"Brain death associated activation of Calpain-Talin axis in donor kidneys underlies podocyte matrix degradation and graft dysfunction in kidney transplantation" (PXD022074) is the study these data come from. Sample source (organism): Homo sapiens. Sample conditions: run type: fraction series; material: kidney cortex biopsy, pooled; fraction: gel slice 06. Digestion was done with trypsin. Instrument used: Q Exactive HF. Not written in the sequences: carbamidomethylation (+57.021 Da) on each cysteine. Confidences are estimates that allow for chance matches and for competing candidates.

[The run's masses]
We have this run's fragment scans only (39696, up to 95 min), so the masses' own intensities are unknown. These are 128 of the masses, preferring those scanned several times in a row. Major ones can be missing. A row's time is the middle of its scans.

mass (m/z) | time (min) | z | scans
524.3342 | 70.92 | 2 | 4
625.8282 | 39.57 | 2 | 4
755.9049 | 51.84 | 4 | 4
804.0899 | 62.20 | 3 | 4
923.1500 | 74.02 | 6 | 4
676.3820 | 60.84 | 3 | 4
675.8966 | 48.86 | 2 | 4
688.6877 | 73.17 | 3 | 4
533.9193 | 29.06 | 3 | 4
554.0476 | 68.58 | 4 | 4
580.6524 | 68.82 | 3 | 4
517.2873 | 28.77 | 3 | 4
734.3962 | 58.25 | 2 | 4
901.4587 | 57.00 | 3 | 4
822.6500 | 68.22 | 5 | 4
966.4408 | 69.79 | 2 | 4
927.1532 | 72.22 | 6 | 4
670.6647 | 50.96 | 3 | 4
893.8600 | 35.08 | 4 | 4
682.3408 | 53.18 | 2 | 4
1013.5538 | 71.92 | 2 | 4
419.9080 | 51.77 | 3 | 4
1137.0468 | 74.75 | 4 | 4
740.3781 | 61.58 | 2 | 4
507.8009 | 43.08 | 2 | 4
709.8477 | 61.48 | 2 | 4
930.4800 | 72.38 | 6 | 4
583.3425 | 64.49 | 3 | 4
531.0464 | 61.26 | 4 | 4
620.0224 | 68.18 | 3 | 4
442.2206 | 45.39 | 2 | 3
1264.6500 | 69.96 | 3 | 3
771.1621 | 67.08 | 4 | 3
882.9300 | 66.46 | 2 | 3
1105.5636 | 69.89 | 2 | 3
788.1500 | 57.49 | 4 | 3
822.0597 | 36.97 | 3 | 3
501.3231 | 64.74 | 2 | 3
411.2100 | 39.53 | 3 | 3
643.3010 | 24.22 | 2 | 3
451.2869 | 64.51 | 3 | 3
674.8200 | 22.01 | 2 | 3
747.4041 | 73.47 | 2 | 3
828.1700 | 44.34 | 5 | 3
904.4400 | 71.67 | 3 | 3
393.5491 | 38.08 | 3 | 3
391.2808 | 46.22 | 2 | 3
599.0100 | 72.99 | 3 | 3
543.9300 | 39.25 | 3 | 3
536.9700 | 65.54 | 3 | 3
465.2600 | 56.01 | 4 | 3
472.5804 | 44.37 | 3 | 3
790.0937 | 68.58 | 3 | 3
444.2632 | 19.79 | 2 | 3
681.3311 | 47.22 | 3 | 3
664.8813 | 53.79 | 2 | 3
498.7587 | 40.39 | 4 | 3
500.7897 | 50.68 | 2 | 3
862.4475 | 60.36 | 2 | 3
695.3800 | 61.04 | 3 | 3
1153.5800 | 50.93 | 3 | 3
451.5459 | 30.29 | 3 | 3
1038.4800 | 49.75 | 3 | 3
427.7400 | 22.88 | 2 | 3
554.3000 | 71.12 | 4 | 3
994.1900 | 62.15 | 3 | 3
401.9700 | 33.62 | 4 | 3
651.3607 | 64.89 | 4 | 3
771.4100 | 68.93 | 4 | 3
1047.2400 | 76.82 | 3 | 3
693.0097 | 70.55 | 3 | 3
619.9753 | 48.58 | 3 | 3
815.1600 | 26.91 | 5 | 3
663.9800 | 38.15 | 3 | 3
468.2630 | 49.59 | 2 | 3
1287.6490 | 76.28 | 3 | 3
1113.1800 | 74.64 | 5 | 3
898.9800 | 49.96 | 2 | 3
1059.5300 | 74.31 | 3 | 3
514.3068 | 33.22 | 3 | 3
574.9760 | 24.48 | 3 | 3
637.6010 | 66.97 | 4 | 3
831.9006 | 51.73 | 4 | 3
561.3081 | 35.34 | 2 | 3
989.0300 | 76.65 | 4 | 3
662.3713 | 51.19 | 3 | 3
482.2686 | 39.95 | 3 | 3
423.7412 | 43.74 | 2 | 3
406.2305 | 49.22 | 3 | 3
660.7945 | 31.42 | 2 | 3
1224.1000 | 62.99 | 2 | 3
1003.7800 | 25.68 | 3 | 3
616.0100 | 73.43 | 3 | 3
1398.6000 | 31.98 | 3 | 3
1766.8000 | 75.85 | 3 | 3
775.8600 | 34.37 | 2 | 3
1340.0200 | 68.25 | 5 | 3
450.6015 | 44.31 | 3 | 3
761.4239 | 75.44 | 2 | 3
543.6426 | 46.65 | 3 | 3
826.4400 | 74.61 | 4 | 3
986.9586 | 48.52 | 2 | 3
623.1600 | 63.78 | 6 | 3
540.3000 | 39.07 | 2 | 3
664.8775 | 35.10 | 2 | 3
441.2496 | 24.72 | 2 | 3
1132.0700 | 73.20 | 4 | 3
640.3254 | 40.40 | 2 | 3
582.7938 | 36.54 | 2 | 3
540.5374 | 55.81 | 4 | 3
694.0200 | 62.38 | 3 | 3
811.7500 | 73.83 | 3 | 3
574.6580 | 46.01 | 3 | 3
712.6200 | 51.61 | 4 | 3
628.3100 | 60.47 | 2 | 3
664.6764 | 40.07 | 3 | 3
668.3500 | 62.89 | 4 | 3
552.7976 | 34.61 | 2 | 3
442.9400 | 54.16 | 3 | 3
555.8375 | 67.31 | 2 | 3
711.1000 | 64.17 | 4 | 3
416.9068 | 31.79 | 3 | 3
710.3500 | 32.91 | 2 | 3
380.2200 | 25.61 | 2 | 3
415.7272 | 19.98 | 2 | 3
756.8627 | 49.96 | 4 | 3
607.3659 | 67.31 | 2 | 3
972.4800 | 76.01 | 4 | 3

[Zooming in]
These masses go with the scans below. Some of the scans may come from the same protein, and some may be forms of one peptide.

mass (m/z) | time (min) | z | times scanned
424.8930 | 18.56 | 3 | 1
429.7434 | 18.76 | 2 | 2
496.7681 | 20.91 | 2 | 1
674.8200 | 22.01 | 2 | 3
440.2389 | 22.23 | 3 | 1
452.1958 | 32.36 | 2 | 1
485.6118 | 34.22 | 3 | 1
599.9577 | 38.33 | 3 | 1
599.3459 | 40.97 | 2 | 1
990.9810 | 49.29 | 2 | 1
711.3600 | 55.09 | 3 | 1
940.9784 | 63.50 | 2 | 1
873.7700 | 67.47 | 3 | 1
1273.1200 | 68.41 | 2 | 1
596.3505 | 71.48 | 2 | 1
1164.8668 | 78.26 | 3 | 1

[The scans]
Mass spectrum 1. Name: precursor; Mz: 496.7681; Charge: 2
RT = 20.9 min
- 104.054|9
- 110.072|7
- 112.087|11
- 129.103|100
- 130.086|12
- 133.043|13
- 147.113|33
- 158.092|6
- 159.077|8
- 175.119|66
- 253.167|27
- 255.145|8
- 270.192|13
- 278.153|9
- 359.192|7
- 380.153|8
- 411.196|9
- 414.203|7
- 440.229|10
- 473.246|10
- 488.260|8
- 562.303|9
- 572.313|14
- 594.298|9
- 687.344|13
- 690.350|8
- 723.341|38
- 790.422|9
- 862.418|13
Likeliest peptide: LREYQQR [99%]
Matched peaks: 112.087 [Imm-R-NH3], 158.092 [y(1)-NH3], 175.119 [y(1)], 253.167 [b(2)-NH3], 270.192 [b(2)], 414.203 [y(3)-NH3], 440.229 [y(6)²⁺], 488.260 [prec-NH3²⁺], 562.303 [b(4)], 594.298 [y(4)], 690.350 [b(5)], 723.341 [y(5)], 862.418 [y(6)-NH3]

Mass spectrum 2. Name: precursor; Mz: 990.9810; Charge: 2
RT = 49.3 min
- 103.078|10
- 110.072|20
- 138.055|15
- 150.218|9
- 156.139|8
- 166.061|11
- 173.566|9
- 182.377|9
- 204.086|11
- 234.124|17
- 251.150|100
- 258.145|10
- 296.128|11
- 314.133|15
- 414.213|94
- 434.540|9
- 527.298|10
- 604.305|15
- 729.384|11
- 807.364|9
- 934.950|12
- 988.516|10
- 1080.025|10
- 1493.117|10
Likeliest peptide: LHYIMGDYAEALSNQQK [90%]
Matched peaks: 110.072 [Imm-H], 251.150 [b(2)], 258.145 [y(2)-NH3], 414.213 [b(3)], 527.298 [b(4)], 604.305 [y(5)]

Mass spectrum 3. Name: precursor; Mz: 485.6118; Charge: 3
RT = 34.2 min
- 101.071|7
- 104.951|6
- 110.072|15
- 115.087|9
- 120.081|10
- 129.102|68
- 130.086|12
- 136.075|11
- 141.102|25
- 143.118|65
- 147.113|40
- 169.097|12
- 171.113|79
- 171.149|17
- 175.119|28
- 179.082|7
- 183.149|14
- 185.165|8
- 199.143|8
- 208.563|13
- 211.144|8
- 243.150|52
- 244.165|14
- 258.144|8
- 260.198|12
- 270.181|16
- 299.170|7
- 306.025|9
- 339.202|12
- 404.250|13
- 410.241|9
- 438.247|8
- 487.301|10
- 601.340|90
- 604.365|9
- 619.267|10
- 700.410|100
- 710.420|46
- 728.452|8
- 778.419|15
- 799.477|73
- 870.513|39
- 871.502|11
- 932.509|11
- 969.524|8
Likeliest peptide: APLQLGPSSSIKEK [99%]
Matched peaks: 101.071 [Imm-Q], 129.102 [y(1)-H2O], 130.086 [y(1)-NH3], 141.102 [a(2)], 147.113 [y(1)], 169.097 [b(2)], 258.144 [y(2)-H2O], 404.250 [y(3)], 410.241 [b(4)], 438.247 [y(8)²⁺], 604.365 [y(5)], 778.419 [y(7)], 932.509 [y(9)]
Probable co-eluting peptide: VAVVNQIAR/2 at m/z 485.30, with 171.113 [b(2)], 175.119 [y(1)], 270.181 [b(3)], 487.301 [y(4)], 601.340 [y(5)], 700.410 [y(6)], 799.477 [y(7)], 870.513 [y(8)]

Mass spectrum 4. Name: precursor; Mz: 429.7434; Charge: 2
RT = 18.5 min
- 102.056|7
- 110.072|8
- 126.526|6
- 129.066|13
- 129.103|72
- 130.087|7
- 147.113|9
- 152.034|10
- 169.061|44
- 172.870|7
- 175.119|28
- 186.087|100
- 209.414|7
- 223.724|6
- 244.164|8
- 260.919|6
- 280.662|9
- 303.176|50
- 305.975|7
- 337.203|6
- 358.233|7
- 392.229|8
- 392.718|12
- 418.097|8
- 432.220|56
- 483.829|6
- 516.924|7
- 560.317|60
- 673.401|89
Likeliest peptide: GQLKEQR [99%]
Matched peaks: 102.056 [Imm-E], 169.061 [b(2)-NH3], 175.119 [y(1)], 186.087 [b(2)], 280.662 [y(4)²⁺], 303.176 [y(2)], 337.203 [y(5)²⁺], 392.229 [y(6)-H2O²⁺], 392.718 [y(6)-NH3²⁺], 432.220 [y(3)], 560.317 [y(4)], 673.401 [y(5)]

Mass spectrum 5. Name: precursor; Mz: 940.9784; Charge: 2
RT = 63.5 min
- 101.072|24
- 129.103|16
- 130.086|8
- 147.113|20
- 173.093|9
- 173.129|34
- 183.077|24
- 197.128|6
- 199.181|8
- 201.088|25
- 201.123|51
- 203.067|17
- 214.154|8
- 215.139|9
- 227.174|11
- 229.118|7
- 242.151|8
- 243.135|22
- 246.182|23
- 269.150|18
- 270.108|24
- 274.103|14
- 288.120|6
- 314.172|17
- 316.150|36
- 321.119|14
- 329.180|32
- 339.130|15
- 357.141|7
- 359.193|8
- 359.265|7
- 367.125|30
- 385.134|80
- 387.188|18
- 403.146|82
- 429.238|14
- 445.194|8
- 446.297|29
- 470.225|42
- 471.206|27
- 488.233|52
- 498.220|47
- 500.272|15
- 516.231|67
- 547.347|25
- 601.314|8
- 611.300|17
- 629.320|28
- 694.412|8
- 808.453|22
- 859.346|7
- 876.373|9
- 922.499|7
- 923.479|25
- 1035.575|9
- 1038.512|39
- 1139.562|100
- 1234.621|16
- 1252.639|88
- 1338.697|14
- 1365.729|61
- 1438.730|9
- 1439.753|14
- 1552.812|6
Likeliest peptide: EASDIILTDDNFTSIVK [99%]
Matched peaks: 129.103 [y(1)-H2O], 130.086 [y(1)-NH3], 147.113 [y(1)], 173.093 [a(2)], 173.129 [int(SI-CO)], 183.077 [b(2)-H2O], 197.128 [int(LT-H2O)], 199.181 [int(II-CO)], 201.088 [b(2)], 201.123 [int(SI)], 203.067 [int(SD)], 215.139 [int(LT)], 227.174 [int(II)], 229.118 [int(DI)], 246.182 [y(2)], 270.108 [b(3)-H2O], 274.103 [int(ASD)], 288.120 [b(3)], 316.150 [int(SDI)], 359.265 [y(3)], 385.134 [b(4)-H2O], 387.188 [int(ASDI)], 403.146 [b(4)], 429.238 [int(SDII)], 445.194 [int(LTDD)], 446.297 [y(4)], 488.233 [a(5)], 498.220 [b(5)-H2O], 516.231 [b(5)], 547.347 [y(5)], 611.300 [b(6)-H2O], 629.320 [b(6)], 694.412 [y(6)], 808.453 [y(7)], 923.479 [y(8)], 1038.512 [y(9)], 1139.562 [y(10)], 1234.621 [y(11)-H2O], 1252.639 [y(11)], 1365.729 [y(12)]

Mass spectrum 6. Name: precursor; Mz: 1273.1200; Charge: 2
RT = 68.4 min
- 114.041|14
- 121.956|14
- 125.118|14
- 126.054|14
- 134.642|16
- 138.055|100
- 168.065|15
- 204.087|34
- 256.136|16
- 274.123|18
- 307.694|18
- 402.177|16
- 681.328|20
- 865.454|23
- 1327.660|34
Likeliest peptide: CIQLSGETDTIGEYIALYQSQR [60%]
Matched peaks: 274.123 [b(2)], 402.177 [b(3)], 681.328 [y(5)], 865.454 [y(7)], 1327.660 [y(11)]

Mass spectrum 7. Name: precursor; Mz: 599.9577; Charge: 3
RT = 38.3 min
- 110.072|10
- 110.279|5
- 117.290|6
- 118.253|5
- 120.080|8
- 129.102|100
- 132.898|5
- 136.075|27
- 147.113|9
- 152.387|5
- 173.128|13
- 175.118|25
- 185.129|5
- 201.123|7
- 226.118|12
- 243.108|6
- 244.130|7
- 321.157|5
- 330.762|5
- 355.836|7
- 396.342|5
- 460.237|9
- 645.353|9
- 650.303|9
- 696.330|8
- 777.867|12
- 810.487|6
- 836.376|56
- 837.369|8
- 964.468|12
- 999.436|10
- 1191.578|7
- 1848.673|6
Likeliest peptide: DKYAENLKGESAMWR [99%]
Matched peaks: 136.075 [Imm-Y], 175.118 [y(1)], 226.118 [b(2)-H2O], 244.130 [b(2)], 650.303 [y(5)], 696.330 [y(12)²⁺], 777.867 [y(13)²⁺], 836.376 [y(7)], 964.468 [y(8)], 1191.578 [y(10)]

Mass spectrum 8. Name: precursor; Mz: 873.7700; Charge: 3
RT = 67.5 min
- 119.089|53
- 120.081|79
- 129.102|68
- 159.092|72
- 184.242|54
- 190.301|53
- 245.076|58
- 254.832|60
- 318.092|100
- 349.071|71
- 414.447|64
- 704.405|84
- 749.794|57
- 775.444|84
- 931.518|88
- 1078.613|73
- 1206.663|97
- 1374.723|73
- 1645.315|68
Likeliest peptide: SDDEVDDPAVELKQFGVAPFTIAR [90%]
Matched peaks: 120.081 [Imm-F], 245.076 [int(DE)], 318.092 [b(3)], 704.405 [y(6)], 775.444 [y(7)], 931.518 [y(9)], 1078.613 [y(10)], 1206.663 [y(11)]

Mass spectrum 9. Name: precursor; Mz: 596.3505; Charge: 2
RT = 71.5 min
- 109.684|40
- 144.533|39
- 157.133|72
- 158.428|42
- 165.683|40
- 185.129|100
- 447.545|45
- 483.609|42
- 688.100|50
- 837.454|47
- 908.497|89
Likeliest peptide: LAVASFLALMR [90%]
Matched peaks: 157.133 [a(2)], 185.129 [b(2)], 837.454 [y(7)], 908.497 [y(8)]

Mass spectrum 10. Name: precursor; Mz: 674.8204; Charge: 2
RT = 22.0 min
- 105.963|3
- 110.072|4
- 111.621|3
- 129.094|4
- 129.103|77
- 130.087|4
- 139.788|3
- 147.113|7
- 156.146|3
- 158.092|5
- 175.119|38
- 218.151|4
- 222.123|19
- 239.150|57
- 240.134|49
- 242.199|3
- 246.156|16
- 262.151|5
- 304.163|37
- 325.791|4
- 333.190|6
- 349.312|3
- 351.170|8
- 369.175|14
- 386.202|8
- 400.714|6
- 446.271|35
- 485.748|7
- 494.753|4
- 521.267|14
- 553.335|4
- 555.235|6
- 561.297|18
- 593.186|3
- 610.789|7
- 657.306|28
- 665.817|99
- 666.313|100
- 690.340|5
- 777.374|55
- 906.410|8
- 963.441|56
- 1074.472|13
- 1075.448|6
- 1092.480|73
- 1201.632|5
Likeliest peptide: QKEGESEDLASR [99%]
Matched peaks: 158.092 [y(1)-NH3], 175.119 [y(1)], 239.150 [b(2)-H2O], 240.134 [b(2)-NH3], 262.151 [y(2)], 333.190 [y(3)], 369.175 [b(3)-NH3], 386.202 [b(3)], 446.271 [y(4)], 555.235 [b(5)-NH3], 561.297 [y(5)], 610.789 [y(11)²⁺], 665.817 [prec-H2O²⁺], 666.313 [prec-NH3²⁺], 690.340 [y(6)], 777.374 [y(7)], 906.410 [y(8)], 963.441 [y(9)], 1074.472 [y(10)-H2O], 1075.448 [y(10)-NH3], 1092.480 [y(10)]

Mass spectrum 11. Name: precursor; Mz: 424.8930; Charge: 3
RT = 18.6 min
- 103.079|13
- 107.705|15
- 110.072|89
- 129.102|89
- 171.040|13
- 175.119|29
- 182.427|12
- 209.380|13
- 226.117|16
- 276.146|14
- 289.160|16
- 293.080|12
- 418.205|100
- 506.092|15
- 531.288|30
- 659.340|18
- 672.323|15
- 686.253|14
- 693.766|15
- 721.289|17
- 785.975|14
Likeliest peptide: NKKQDGAIENR [98%]
Matched peaks: 175.119 [y(1)], 226.117 [b(2)-NH3], 289.160 [y(2)], 418.205 [y(3)], 531.288 [y(4)], 659.340 [y(6)]

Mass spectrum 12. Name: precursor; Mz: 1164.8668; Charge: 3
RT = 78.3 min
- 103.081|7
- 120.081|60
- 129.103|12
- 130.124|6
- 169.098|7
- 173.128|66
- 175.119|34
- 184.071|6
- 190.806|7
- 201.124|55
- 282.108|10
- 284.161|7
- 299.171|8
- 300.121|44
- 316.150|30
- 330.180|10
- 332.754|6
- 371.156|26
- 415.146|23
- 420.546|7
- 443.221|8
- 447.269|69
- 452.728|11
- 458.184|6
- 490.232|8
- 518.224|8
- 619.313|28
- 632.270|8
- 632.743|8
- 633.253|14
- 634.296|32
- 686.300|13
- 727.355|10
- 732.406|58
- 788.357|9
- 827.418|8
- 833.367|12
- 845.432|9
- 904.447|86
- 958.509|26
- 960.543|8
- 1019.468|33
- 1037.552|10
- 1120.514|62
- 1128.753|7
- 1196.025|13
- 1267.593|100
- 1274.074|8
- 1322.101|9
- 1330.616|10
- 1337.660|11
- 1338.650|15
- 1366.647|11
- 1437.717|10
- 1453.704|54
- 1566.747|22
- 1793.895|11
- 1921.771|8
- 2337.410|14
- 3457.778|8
Likeliest peptide: SLDPSDAFNGVDCNSLSFLSVFTDGDLGDSGKR [90%]
Matched peaks: 120.081 [Imm-F], 173.128 [a(2)], 175.119 [y(1)], 201.124 [b(2)], 282.108 [int(DPS-H2O)], 300.121 [int(DPS)], 316.150 [b(3)], 371.156 [int(PSDA)], 415.146 [int(DPSD)], 447.269 [y(4)], 452.728 [y(9)²⁺], 518.224 [int(PSDAF)], 619.313 [y(6)], 632.270 [int(PSDAFN)], 634.296 [y(12)²⁺], 686.300 [b(7)], 727.355 [y(14)²⁺], 732.406 [y(7)], 833.367 [b(8)], 904.447 [y(9)], 1019.468 [y(10)], 1120.514 [y(11)], 1267.593 [y(12)], 1322.101 [y(25)-NH3²⁺], 1330.616 [y(25)²⁺], 1366.647 [y(13)], 1453.704 [y(14)], 1566.747 [y(15)]

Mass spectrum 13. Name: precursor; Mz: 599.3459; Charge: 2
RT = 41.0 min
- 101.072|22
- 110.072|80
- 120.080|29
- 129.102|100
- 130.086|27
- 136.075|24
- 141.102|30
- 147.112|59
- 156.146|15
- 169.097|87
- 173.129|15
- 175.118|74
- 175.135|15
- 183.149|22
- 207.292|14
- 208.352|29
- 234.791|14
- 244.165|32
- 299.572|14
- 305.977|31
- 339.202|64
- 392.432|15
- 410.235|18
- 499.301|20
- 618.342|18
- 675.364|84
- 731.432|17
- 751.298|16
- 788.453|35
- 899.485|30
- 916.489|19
Relative to scan 3, the neutral mass is about 257.14 Da lighter. Recurring here: scan 3's b(2), b(4) and y(1). Shifted by that mass: that scan's y(9) to 675.364 (y(7) here).
Likeliest peptide: APLQLGPSSSIK [90%]
Matched peaks: 101.072 [Imm-Q], 129.102 [y(1)-H2O], 130.086 [y(1)-NH3], 141.102 [a(2)], 147.112 [y(1)], 169.097 [b(2)], 339.202 [int(PLQ)], 410.235 [b(4)], 618.342 [y(6)], 675.364 [y(7)], 788.453 [y(8)], 899.485 [y(9)-NH3]

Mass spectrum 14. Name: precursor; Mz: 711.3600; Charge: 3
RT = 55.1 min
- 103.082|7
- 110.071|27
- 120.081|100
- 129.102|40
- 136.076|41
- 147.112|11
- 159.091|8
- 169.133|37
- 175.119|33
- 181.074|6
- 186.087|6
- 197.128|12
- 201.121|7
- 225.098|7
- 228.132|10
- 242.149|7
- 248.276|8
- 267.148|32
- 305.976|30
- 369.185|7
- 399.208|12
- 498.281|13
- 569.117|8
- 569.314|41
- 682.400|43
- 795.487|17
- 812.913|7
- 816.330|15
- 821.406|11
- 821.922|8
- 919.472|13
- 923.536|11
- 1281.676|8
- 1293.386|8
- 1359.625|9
Likeliest peptide: FFPVSGESGSDVQLLAVSHR [90%]
Matched peaks: 110.071 [Imm-H], 120.081 [Imm-F], 169.133 [int(PV-CO)], 175.119 [y(1)], 197.128 [int(PV)], 225.098 [int(SH)], 228.132 [int(VQ)], 242.149 [int(QL)], 267.148 [a(2)], 399.208 [y(3)], 498.281 [y(4)], 569.314 [y(5)], 682.400 [y(6)], 795.487 [y(7)], 812.913 [y(16)-NH3²⁺], 821.406 [y(16)²⁺], 919.472 [y(18)²⁺], 923.536 [y(8)], 1281.676 [y(12)]

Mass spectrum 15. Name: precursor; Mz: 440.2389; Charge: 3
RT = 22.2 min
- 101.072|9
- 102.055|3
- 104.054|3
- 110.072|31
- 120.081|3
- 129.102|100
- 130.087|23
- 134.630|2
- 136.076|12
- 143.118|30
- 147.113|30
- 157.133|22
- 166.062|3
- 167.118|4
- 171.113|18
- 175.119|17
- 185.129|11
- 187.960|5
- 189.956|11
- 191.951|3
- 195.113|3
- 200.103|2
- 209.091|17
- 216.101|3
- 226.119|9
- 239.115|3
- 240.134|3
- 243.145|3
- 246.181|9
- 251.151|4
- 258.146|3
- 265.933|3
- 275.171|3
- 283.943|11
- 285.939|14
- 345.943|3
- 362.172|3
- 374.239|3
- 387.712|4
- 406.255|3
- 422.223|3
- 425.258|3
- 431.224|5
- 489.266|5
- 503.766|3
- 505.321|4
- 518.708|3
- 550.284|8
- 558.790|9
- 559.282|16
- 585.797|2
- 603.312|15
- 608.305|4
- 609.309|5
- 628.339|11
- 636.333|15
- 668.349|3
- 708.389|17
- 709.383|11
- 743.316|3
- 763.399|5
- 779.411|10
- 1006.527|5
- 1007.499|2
Likeliest peptide: LAQDKEEMKVK [99%]
Matched peaks: 101.072 [Imm-Q], 102.055 [Imm-E], 104.054 [Imm-M], 129.102 [y(1)-H2O], 130.087 [y(1)-NH3], 147.113 [y(1)], 157.133 [a(2)], 167.118 [b(2)-H2O], 185.129 [b(2)], 246.181 [y(2)], 503.766 [y(8)²⁺], 505.321 [y(4)], 558.790 [y(9)-H2O²⁺], 559.282 [y(9)-NH3²⁺], 603.312 [y(10)²⁺], 763.399 [y(6)], 1006.527 [y(8)]

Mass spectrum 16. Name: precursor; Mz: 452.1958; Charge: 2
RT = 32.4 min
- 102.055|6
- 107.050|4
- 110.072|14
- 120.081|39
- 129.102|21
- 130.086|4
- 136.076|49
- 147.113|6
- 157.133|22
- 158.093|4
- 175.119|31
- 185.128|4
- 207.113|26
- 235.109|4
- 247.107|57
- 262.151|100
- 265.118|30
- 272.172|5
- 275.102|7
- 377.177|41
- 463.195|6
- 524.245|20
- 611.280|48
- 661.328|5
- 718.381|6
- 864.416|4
Likeliest peptide: EYSFDSR [99%]
Matched peaks: 102.055 [a(1)], 120.081 [Imm-F], 136.076 [Imm-Y], 158.093 [y(1)-NH3], 175.119 [y(1)], 207.113 [int(SF-CO)], 235.109 [int(SF)], 262.151 [y(2)], 265.118 [a(2)], 275.102 [b(2)-H2O], 377.177 [y(3)], 524.245 [y(4)], 611.280 [y(5)]

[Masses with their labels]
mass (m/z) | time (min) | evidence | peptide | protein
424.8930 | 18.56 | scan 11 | NKKQDGAIENR | ATP2B1
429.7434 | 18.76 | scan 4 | GQLKEQR | GOLGA2
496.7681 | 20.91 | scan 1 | LREYQQR | GOLGA2 (or a close relative)
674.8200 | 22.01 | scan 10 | QKEGESEDLASR | GOLGA2
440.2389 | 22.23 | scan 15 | LAQDKEEMKVK | GOLGA2
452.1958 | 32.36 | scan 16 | EYSFDSR | CLUH
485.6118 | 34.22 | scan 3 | APLQLGPSSSIKEK | MYO15B
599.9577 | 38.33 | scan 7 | DKYAENLKGESAMWR | GOLGA2
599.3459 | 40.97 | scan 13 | APLQLGPSSSIK | MYO15B
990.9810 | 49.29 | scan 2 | LHYIMGDYAEALSNQQK | CLUH
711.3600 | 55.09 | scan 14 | FFPVSGESGSDVQLLAVSHR | MYO15B
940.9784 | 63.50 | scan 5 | EASDIILTDDNFTSIVK | ATP2B1 (or a close relative)
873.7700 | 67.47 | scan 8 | SDDEVDDPAVELKQFGVAPFTIAR | COL6A3
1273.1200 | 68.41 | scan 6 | CIQLSGETDTIGEYIALYQSQR (uncertain) | GOLGA2, if the peptide is right
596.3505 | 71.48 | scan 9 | LAVASFLALMR | MYO15B
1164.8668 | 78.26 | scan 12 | SLDPSDAFNGVDCNSLSFLSVFTDGDLGDSGKR | CLUH

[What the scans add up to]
- Scans 1, 4, 7, 10 and 15: 5 peptides of Golgin subfamily A member 2 (GOLGA2, Q08379). These scans cover residues 29-35, 246-257, 394-408, 756-762 and 871-881 of its 1002 residues. 1 of the peptides could also come from a close relative. Scan 6 may belong here too.
- Scans 2, 12 and 16: 3 peptides of Clustered mitochondria protein homolog (CLUH, O75153). These scans cover residues 141-173, 945-951 and 1029-1045 of its 1309 residues.
- Scans 3, 9, 13 and 14: 4 peptides of Unconventional myosin-XVB (MYO15B, Q96JP2). These scans cover residues 2218-2231, 2390-2409 and 2662-2672 of its 3096 residues.
- Scans 5 and 11: 2 peptides of Plasma membrane calcium-transporting ATPase 1 (ATP2B1, P20020). These scans cover residues 310-320 and 824-840 of its 1220 residues. 1 of the peptides could also come from a close relative.